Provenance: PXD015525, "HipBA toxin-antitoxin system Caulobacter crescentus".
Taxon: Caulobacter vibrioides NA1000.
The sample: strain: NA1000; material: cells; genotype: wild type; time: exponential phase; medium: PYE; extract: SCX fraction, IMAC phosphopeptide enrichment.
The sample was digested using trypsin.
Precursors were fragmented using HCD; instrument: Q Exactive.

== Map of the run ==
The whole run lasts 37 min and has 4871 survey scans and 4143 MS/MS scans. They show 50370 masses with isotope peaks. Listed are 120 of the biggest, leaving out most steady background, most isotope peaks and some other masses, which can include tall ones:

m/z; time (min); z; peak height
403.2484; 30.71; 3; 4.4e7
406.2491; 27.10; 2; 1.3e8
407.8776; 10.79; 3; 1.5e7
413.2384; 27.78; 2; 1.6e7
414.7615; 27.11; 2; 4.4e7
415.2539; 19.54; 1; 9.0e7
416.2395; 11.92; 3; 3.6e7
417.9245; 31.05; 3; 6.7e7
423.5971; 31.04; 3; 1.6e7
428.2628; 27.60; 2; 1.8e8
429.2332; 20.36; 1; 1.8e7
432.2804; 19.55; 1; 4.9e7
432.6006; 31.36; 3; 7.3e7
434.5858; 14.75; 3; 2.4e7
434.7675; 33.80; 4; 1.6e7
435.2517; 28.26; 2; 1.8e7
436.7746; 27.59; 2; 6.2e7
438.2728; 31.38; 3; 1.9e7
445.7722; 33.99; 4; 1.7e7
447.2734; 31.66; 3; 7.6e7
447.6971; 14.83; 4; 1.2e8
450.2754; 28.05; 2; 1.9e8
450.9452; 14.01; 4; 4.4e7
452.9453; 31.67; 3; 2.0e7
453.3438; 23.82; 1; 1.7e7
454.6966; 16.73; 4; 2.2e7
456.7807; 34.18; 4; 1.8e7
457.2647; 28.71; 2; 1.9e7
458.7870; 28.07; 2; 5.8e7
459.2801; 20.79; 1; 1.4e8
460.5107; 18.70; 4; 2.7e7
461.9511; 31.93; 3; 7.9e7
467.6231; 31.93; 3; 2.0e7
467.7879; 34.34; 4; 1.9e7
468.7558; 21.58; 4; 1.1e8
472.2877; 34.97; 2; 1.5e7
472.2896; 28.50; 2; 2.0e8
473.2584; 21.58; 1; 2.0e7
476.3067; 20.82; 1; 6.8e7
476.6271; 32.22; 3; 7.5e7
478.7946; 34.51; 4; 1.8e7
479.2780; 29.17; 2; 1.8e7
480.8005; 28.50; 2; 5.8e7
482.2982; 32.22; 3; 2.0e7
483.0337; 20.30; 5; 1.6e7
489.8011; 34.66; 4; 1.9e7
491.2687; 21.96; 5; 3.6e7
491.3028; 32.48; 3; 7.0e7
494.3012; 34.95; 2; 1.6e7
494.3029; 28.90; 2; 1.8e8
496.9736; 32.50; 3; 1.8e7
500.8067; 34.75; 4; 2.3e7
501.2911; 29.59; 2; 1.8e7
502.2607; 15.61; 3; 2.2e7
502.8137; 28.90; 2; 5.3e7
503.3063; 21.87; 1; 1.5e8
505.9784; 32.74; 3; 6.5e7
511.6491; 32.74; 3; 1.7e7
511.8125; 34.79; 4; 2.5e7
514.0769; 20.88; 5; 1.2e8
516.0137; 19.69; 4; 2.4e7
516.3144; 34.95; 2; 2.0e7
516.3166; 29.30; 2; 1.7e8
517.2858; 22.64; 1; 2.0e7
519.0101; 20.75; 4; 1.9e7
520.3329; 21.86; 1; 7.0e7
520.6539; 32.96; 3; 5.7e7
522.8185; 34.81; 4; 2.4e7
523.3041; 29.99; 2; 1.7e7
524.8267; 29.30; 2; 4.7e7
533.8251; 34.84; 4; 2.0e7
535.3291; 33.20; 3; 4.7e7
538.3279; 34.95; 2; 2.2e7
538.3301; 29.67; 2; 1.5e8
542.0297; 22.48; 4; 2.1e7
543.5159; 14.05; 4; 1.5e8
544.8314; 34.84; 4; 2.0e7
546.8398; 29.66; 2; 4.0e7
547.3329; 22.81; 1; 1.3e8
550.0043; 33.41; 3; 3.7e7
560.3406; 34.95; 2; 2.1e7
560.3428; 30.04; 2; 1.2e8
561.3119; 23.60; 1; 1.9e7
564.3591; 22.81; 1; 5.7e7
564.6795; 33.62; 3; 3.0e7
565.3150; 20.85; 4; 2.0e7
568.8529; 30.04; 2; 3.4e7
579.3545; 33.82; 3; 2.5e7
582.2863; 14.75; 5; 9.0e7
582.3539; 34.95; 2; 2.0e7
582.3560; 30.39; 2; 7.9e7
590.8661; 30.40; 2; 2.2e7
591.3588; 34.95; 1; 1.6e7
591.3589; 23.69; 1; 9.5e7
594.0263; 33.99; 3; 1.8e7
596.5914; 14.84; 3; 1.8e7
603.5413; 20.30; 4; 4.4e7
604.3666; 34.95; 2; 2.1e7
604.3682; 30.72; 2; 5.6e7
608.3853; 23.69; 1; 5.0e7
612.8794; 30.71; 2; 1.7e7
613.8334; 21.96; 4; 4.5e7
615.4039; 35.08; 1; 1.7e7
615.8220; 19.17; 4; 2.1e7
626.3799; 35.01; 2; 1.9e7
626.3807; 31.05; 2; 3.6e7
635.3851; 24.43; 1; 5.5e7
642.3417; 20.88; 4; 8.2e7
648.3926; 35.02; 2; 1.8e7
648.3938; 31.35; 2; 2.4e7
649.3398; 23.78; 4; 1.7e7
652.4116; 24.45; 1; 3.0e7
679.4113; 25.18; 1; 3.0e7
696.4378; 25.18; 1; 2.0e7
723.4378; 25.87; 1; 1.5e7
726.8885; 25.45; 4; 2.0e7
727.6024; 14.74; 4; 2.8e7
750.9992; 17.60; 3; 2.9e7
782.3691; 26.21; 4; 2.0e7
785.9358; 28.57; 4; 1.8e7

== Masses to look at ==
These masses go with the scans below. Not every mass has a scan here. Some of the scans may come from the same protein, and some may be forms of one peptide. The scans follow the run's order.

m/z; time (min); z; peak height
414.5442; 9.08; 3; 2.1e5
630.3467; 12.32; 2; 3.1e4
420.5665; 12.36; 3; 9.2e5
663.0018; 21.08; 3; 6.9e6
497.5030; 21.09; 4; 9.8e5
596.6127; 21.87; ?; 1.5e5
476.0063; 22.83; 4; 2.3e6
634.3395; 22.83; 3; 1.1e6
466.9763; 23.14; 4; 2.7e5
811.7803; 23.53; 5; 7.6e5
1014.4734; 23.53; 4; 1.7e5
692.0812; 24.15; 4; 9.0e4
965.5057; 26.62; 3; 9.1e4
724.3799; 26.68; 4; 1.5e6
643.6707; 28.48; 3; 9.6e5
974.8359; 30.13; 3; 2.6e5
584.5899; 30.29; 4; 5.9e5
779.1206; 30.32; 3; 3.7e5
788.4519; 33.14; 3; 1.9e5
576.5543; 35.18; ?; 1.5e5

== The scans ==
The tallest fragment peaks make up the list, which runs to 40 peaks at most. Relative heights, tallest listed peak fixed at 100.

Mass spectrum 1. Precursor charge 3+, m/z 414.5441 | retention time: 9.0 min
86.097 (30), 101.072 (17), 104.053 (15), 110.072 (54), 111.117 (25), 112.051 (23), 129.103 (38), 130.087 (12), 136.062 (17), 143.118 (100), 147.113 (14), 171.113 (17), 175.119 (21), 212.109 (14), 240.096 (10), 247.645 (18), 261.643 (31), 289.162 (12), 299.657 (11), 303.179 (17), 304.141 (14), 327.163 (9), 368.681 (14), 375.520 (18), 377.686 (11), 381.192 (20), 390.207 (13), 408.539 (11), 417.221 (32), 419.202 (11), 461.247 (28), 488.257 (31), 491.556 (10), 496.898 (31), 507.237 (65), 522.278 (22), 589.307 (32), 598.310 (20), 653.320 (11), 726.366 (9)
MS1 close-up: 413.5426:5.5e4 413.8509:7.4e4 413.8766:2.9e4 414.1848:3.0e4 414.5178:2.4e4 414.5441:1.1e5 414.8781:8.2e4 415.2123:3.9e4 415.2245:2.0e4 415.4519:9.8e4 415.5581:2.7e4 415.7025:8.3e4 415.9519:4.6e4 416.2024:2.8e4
Best hit: HREVMTANGAR
Assignment confidence: 0.99
Peak annotations:
  104.053 Imm-M
  110.072 Imm-H
  175.119 y1
  212.109 b3(2+)
  261.643 b4(2+)
  303.179 y3
  327.163 b5(2+)
  368.681 b6-H2O(2+)
  377.686 b6(2+)
  408.539 precursor-H2O(3+)
  417.221 y4
  488.257 y5
  522.278 b4
  589.307 y6
  653.320 b5

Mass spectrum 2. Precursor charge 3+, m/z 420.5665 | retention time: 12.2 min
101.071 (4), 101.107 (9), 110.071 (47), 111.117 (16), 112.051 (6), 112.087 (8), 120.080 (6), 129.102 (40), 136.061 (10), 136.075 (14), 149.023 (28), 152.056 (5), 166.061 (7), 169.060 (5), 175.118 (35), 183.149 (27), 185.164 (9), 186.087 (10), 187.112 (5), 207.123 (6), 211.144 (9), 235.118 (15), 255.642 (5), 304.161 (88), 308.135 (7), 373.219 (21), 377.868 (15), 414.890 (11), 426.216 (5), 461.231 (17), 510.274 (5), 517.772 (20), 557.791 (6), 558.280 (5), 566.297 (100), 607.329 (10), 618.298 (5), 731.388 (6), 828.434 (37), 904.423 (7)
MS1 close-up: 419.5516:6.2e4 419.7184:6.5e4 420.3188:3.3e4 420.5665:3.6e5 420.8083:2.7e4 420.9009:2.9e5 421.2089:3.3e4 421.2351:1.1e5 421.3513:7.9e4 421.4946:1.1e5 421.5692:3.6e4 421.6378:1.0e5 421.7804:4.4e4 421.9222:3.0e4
Best hit: KPIAFQRDER
Assignment confidence: 0.99
Peak annotations:
  101.071 Imm-Q
  101.107 a1
  112.087 Imm-R-NH3
  120.080 Imm-F
  175.118 y1
  183.149 int. PI-CO
  211.144 int. PI
  304.161 y2
  377.868 y9(3+)
  414.890 precursor-NH3(3+)
  461.231 y7(2+)
  517.772 y8(2+)
  566.297 y9(2+)
  904.423 y7-NH3

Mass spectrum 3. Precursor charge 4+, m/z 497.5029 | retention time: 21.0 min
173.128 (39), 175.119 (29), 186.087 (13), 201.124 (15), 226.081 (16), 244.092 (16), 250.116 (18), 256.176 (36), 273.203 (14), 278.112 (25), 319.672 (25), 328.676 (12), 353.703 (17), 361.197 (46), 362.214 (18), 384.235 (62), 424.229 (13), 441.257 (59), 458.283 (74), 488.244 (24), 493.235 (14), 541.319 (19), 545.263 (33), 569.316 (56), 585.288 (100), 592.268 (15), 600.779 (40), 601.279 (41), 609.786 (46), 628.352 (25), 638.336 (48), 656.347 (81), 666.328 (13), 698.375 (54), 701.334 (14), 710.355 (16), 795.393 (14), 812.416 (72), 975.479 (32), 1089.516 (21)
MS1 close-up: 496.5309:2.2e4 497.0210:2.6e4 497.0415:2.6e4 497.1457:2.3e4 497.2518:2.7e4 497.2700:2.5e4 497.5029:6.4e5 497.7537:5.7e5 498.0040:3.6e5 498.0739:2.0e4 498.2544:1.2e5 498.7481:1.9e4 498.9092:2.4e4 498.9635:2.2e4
Best hit: RVQGQSLENYNLSHWR
Assignment confidence: 0.99
Peak annotations:
  173.128 int. SL-CO
  175.119 y1
  186.087 int. QG
  201.124 int. SL
  226.081 int. EN-H2O
  244.092 int. EN
  250.116 int. NY-CO
  256.176 b2
  278.112 int. NY
  319.672 b6-H2O(2+)
  328.676 b6(2+)
  361.197 y2
  384.235 b3
  424.229 b4-NH3
  441.257 b4
  488.244 y7(2+)
  541.319 a5
  545.263 y8(2+)
  569.316 b5
  585.288 y4
  600.779 y9-H2O(2+)
  601.279 y9-NH3(2+)
  609.786 y9(2+)
  628.352 a6
  638.336 b6-H2O
  656.347 b6
  666.328 y10(2+)
  698.375 y5
  701.334 y11-NH3(2+)
  795.393 y6-NH3
  812.416 y6
  975.479 y7
  1089.516 y8

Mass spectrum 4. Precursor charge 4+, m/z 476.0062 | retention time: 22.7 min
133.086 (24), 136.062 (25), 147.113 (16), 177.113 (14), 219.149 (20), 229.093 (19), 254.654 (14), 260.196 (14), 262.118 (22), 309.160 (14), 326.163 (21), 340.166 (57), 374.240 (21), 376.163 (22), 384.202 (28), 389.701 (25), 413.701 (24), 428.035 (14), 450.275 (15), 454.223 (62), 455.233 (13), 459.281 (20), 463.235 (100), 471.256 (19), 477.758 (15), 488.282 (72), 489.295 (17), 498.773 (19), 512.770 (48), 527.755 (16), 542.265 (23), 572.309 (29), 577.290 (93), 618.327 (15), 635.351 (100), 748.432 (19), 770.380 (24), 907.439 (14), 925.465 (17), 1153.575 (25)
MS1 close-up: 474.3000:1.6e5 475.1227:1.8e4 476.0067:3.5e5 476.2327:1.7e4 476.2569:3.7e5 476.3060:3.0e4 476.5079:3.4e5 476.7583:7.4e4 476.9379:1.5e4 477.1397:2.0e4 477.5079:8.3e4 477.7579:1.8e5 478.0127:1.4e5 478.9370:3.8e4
Best hit: VFHAARQDVEIFNNLK
Assignment confidence: 0.99
Peak annotations:
  147.113 y1
  219.149 a2
  229.093 int. NN
  260.196 y2
  262.118 int. FN
  309.160 b8(3+)
  374.240 y3
  376.163 int. FNN
  384.202 b3
  463.235 b8(2+)
  471.256 y4-NH3
  488.282 y4
  512.770 b9(2+)
  577.290 b10(2+)
  618.327 y5-NH3
  635.351 y5
  748.432 y6
  925.465 b8
  1153.575 b10

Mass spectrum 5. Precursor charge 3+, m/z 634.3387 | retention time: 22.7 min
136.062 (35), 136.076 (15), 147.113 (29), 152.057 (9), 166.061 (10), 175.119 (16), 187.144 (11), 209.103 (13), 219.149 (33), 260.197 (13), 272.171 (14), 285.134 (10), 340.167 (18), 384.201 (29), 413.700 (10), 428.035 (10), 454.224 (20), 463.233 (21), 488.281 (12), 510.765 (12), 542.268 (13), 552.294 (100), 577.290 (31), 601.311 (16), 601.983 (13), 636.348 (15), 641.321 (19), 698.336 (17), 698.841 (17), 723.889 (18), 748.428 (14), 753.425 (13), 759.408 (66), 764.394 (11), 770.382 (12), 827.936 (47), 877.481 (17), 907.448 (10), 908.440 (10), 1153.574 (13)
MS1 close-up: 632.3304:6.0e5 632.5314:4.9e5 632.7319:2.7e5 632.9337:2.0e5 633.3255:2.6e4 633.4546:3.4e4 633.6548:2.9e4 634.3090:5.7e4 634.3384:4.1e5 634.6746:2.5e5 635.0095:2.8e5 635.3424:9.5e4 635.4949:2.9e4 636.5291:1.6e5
Same neutral mass as scan 4, at another charge and at about the same time. Recurring here: scan 4's b3, b8(2+), b10, b10(2+), y1, y2, y4 and y6.
Best hit: VFHAARQDVEIFNNLK
Assignment confidence: 0.99
Peak annotations:
  147.113 y1
  209.103 int. HA
  219.149 a2
  260.197 y2
  285.134 int. FH
  384.201 b3
  463.233 b8(2+)
  488.281 y4
  552.294 y14(3+)
  577.290 b10(2+)
  601.311 y10-H2O(2+)
  723.889 y12(2+)
  748.428 y6
  759.408 y13(2+)
  764.394 b13(2+)
  827.936 y14(2+)
  877.481 y7
  907.448 b8-H2O
  908.440 b8-NH3
  1153.574 b10

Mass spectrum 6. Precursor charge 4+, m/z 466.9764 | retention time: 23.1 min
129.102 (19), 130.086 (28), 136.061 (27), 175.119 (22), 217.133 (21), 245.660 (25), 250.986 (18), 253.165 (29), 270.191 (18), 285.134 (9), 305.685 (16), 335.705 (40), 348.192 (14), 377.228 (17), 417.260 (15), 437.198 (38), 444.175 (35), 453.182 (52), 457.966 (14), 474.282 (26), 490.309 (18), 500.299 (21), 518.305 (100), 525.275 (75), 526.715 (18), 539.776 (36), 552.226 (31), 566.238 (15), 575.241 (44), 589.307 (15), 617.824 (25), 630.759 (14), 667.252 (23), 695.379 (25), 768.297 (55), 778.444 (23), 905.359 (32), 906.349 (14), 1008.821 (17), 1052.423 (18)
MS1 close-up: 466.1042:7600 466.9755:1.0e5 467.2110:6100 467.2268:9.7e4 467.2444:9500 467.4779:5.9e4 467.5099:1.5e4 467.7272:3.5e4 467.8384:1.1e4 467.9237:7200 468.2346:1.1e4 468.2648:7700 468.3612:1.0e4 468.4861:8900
Best hit: LRFTPTPFHTDDMMR
Assignment confidence: 0.99
Peak annotations:
  175.119 y1
  253.165 b2-NH3
  270.191 b2
  285.134 int. FH
  417.260 b3
  437.198 y3
  444.175 y7-H2O(2+)
  453.182 y7(2+)
  490.309 a4
  500.299 b4-H2O
  518.305 b4
  526.715 y8(2+)
  552.226 y4
  566.238 y9-H2O(2+)
  575.241 y9(2+)
  667.252 y5
  768.297 y6
  905.359 y7
  1052.423 y8

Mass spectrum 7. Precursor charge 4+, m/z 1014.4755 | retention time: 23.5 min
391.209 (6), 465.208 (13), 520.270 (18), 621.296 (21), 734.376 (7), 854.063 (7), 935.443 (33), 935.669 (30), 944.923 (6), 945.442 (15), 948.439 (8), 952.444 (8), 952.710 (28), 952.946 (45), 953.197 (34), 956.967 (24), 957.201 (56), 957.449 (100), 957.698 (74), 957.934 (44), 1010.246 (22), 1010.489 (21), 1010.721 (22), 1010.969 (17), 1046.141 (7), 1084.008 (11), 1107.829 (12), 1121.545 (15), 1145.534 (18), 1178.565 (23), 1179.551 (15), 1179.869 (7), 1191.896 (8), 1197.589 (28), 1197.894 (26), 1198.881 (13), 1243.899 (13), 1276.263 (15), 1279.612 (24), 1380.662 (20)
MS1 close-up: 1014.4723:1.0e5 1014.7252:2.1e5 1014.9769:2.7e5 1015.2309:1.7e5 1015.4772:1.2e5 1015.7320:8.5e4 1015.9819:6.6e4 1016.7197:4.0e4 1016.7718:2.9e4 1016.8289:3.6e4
Best hit: TEPHGVIWANQFDNTANRDAHYHTTGPEIFDQTSGK
Assignment confidence: 0.90
Peak annotations:
  391.209 int. PHGV
  465.208 b4
  520.270 y5
  621.296 b6
  734.376 b7
  854.063 y23(3+)
  948.439 b17(2+)
  1084.008 b19(2+)
  1107.829 y29(3+)
  1121.545 y10
  1145.534 y30(3+)
  1178.565 y11
  1279.612 y12
  1380.662 b12

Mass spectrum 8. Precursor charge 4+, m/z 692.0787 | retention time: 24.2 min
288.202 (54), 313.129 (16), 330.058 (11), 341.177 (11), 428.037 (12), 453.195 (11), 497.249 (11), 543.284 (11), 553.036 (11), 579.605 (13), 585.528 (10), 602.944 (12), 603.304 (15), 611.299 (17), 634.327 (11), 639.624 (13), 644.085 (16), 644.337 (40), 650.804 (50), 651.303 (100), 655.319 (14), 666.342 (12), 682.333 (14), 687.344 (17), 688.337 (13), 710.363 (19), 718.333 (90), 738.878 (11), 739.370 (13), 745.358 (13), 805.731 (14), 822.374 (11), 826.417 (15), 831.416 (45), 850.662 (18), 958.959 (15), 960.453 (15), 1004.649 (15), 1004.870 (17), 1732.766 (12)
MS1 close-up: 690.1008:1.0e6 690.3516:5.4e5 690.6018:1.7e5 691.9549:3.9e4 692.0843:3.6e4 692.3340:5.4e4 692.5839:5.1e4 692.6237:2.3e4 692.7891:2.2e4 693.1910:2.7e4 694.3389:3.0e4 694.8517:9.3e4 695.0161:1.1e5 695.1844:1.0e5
Best hit: [Formyl]-HFALNAQETGRHVMDAQIDEADLR
Assignment confidence: 0.35
Alternative assignments: something else, 0.65
Peak annotations:
  288.202 y2
  313.129 b2
  497.249 b4
  602.944 b16(3+)
  603.304 y5
  611.299 b5
  682.333 b6
  688.337 y12(2+)
  718.333 y6
  745.358 b13(2+)
  831.416 y7
  958.959 b17-H2O(2+)

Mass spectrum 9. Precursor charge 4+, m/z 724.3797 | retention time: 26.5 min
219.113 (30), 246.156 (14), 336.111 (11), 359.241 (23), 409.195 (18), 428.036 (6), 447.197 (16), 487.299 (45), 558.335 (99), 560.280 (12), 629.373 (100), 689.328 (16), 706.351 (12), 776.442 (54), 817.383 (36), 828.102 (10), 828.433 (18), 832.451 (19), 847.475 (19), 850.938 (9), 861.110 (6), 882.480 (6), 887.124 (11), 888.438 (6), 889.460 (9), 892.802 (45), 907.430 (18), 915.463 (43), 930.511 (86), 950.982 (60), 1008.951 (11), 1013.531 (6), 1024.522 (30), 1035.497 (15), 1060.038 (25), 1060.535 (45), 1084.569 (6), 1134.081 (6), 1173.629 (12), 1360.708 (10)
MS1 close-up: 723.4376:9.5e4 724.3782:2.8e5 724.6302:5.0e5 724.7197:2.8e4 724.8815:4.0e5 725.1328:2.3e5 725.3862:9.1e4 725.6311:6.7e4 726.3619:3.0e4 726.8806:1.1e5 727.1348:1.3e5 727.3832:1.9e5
Best hit: AFPPHDIEQPVFRPVTSEAFAAQLAR
Assignment confidence: 0.99
Peak annotations:
  219.113 b2
  246.156 y2
  359.241 y3
  447.197 int. PPHD
  487.299 y4
  558.335 y5
  560.280 int. PPHDI
  629.373 y6
  689.328 int. PPHDIE
  776.442 y7
  828.102 y22(3+)
  828.433 y22(3+) M+1
  832.451 y15(2+)
  847.475 y8
  892.802 y24(3+)
  907.430 b8
  930.511 y17(2+)
  950.982 b17-H2O(2+)
  1024.522 b18(2+)
  1035.497 b9
  1060.038 b19(2+)
  1060.535 b19(2+) M+1

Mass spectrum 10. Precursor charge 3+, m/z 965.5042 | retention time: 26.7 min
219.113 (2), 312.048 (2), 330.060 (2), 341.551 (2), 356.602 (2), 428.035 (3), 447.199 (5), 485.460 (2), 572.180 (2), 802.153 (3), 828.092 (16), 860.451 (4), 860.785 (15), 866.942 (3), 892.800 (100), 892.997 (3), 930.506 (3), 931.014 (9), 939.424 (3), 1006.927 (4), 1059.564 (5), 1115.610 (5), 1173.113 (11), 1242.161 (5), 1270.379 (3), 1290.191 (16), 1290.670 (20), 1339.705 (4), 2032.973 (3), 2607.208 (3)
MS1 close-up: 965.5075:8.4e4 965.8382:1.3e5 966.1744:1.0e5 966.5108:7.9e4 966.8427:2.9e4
The same neutral mass as scan 9, at another charge and at about the same time. Recurring here: scan 9's b2, y17(2+) and y24(3+).
Best hit: AFPPHDIEQPVFRPVTSEAFAAQLAR
Assignment confidence: 0.60
Alternative assignments: something else, 0.40
Peak annotations:
  219.113 b2
  860.451 y23(3+)
  892.800 y24(3+)
  930.506 y17(2+)
  1115.610 y20(2+)
  1173.113 y21(2+)
  1290.191 y23(2+)

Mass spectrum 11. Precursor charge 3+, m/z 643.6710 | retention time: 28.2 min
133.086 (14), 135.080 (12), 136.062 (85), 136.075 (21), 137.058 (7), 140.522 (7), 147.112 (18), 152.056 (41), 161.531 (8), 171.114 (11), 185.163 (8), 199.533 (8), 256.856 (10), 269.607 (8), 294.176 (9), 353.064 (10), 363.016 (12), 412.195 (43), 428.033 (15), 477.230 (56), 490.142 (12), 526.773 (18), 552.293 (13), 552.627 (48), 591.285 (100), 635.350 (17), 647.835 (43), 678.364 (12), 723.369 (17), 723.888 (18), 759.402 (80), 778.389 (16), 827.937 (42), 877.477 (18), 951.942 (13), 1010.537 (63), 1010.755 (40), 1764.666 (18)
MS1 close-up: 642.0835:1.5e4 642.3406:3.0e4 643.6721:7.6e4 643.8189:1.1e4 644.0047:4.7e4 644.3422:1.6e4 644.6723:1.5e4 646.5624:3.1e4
Compared with scan 4, the neutral mass is about 28.00 Da heavier. The peaks in common include scan 4's y1 and y5. Shifted by that mass, divided by the ion's charge: scan 4's b3 to 412.195, b8(2+) to 477.230, b9(2+) to 526.773, b10(2+) to 591.285.
Best hit: [Formyl]-VFHAARQDVEIFNNLK
Assignment confidence: 0.85
Alternative assignments: something else, 0.15
Peak annotations:
  147.112 y1
  412.195 b3
  477.230 b8(2+)
  526.773 b9(2+)
  552.293 y14(3+)
  591.285 b10(2+)
  635.350 y5
  647.835 b11(2+)
  723.888 y12(2+)
  759.402 y13(2+)
  778.389 b13(2+)
  827.937 y14(2+)
  877.477 y7

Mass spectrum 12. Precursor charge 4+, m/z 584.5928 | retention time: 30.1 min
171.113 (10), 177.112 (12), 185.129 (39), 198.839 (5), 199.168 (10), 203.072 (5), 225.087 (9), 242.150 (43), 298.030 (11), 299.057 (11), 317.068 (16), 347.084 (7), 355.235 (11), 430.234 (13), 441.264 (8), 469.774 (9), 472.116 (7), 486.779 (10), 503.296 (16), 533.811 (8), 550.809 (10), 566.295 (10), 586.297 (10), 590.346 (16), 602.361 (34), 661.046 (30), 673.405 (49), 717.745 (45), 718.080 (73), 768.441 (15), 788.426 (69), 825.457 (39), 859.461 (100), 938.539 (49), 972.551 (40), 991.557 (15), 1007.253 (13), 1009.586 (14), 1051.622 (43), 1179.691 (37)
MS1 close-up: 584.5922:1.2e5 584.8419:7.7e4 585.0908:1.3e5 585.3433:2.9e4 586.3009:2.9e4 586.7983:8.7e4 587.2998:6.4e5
Best hit: AIGIAANRLELLQIADAVAREK
Assignment confidence: 0.99
Peak annotations:
  171.113 int. IG
  185.129 b2
  242.150 b3
  355.235 b4
  430.234 y8(2+)
  486.779 y9(2+)
  503.296 y4
  550.809 y10(2+)
  602.361 y5
  661.046 y18(3+)
  673.405 y6
  717.745 y20(3+)
  718.080 y20(3+) M+1
  788.426 y7
  859.461 y8
  972.551 y9
  1009.586 b10

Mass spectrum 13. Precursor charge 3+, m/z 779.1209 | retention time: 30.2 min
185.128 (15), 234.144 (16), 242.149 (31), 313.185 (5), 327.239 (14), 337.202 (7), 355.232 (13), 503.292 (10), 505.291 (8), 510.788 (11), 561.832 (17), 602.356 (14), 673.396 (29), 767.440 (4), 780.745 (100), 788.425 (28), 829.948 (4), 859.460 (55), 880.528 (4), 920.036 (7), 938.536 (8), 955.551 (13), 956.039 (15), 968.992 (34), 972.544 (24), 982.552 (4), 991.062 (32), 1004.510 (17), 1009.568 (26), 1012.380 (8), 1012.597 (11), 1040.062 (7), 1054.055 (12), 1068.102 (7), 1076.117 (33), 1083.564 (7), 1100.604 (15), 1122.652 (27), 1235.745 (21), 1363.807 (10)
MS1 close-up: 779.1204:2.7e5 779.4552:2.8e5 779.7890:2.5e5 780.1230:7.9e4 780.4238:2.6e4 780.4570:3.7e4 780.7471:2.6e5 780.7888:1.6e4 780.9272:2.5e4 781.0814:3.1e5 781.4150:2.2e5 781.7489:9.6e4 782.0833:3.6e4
Same neutral mass as scan 12, at another charge and at about the same time. Shared peaks include that scan's b4, b10, y4, y5, y6, y7, y8 and y9.
Best hit: AIGIAANRLELLQIADAVAREK
Assignment confidence: 0.99
Peak annotations:
  185.128 b2
  242.149 b3
  313.185 int. QIA
  327.239 a4
  337.202 y6(2+)
  355.232 b4
  503.292 y4
  505.291 b10(2+)
  561.832 b11(2+)
  602.356 y5
  673.396 y6
  767.440 b8
  788.425 y7
  859.460 y8
  880.528 b9
  955.551 y17(2+)
  972.544 y9
  982.552 y18-NH3(2+)
  991.062 y18(2+)
  1009.568 b10
  1076.117 y20(2+)
  1083.564 y10-NH3
  1100.604 y10
  1122.652 b11
  1235.745 b12
  1363.807 b13

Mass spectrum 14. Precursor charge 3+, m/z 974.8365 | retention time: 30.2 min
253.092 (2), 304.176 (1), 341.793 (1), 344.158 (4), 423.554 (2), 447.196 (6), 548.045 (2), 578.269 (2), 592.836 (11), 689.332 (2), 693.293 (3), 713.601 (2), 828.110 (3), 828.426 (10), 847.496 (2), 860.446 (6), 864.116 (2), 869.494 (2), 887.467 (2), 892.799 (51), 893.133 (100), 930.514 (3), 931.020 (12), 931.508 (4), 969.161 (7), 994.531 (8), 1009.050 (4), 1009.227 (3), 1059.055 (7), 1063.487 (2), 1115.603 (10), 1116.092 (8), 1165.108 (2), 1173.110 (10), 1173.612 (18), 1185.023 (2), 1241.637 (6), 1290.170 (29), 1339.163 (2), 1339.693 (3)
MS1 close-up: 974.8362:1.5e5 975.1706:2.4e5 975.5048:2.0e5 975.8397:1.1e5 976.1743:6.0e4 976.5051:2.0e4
Best hit: [Formyl]-AFPPHDIEQPVFRPVTSEAFAAQLAR
Assignment confidence: 0.30
Alternative assignments: something else, 0.70
Peak annotations:
  344.158 b3
  447.196 int. PPHD
  578.269 b5
  693.293 b6
  860.446 y23(3+)
  892.799 y24(3+)
  893.133 y24(3+) M+1
  930.514 y17(2+)
  969.161 precursor-NH3(3+)
  994.531 y18(2+)
  1059.055 y19(2+)
  1063.487 b9
  1115.603 y20(2+)
  1173.110 y21(2+)
  1173.612 y21(2+) M+1
  1241.637 y22(2+)
  1290.170 y23(2+)
  1339.163 b24(2+)

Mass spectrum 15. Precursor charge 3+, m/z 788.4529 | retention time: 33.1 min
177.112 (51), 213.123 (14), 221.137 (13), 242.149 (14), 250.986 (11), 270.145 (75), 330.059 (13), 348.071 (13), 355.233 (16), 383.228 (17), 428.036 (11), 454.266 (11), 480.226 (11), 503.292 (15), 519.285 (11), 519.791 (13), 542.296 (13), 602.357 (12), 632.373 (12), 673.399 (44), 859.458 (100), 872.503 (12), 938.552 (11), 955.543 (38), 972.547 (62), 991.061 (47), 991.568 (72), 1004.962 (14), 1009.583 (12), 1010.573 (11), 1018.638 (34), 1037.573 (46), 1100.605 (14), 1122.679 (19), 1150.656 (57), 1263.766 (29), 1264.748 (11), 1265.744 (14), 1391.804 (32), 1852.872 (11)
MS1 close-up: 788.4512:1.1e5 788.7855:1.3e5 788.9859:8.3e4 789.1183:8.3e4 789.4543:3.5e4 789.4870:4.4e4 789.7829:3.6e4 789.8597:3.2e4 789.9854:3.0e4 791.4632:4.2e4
Against scan 12, the neutral mass is about 27.99 Da heavier. Recurring here: that scan's y4, y5, y6, y8 and y9. Moved by the same mass: scan 12's b2 to 213.123, b3 to 270.145, b4 to 383.228, b10 to 1037.573.
Best hit: [Formyl]-AIGIAANRLELLQIADAVAREK
Assignment confidence: 0.85
Alternative assignments: something else, 0.15
Peak annotations:
  213.123 b2
  242.149 a3
  270.145 b3
  355.233 a4
  383.228 b4
  454.266 b5
  503.292 y4
  519.285 b10(2+)
  519.791 b10(2+) M+1
  542.296 y10-NH3(2+)
  602.357 y5
  632.373 b12(2+)
  673.399 y6
  859.458 y8
  955.543 y17(2+)
  972.547 y9
  991.061 y18(2+)
  991.568 y18(2+) M+1
  1009.583 a10
  1037.573 b10
  1100.605 y10
  1150.656 b11
  1391.804 b13

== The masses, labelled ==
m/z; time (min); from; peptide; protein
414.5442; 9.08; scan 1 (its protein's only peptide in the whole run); HREVMTANGAR; CC_2483 (rests on one peptide)
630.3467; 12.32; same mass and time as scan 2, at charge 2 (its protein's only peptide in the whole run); KPIAFQRDER; Multicopper oxidase PcoA (A0A0H3C598) (rests on one peptide)
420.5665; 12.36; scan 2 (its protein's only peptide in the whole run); KPIAFQRDER; Multicopper oxidase PcoA (A0A0H3C598) (rests on one peptide)
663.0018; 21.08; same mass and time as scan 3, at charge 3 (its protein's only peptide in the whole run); RVQGQSLENYNLSHWR; CCNA_01223 (rests on one peptide)
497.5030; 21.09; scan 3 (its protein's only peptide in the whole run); RVQGQSLENYNLSHWR; CCNA_01223 (rests on one peptide)
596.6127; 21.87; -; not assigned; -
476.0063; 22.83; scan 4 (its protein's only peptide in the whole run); VFHAARQDVEIFNNLK; rnd (rests on one peptide)
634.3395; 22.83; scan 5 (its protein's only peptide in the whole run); VFHAARQDVEIFNNLK; rnd (rests on one peptide)
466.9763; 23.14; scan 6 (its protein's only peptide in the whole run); LRFTPTPFHTDDMMR; 5-aminolevulinate synthase (A0A0H3C6H4) (rests on one peptide)
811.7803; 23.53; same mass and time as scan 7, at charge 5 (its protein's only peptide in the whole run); TEPHGVIWANQFDNTANRDAHYHTTGPEIFDQTSGK; Cysteine synthase (A0A0H3C9I7) (rests on one peptide)
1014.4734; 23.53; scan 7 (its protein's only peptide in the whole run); TEPHGVIWANQFDNTANRDAHYHTTGPEIFDQTSGK; Cysteine synthase (A0A0H3C9I7) (rests on one peptide)
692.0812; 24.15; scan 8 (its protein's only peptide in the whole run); [Formyl]-HFALNAQETGRHVMDAQIDEADLR (only a guess); Beta-glucosidase (A0A0H3C8A9), if the peptide is right (rests on one peptide)
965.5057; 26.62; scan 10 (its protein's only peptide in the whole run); AFPPHDIEQPVFRPVTSEAFAAQLAR (uncertain); ADP-ribosylglycohydrolase (A0A0H3C947), if the peptide is right (rests on one peptide)
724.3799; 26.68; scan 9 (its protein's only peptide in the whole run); AFPPHDIEQPVFRPVTSEAFAAQLAR; ADP-ribosylglycohydrolase (A0A0H3C947) (rests on one peptide)
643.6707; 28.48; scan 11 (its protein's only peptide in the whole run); [Formyl]-VFHAARQDVEIFNNLK; rnd (rests on one peptide)
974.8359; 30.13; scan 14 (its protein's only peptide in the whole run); [Formyl]-AFPPHDIEQPVFRPVTSEAFAAQLAR (only a guess); ADP-ribosylglycohydrolase (A0A0H3C947), if the peptide is right (rests on one peptide)
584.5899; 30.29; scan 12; AIGIAANRLELLQIADAVAREK; nusA
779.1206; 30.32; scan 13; AIGIAANRLELLQIADAVAREK; nusA
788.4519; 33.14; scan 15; [Formyl]-AIGIAANRLELLQIADAVAREK; nusA
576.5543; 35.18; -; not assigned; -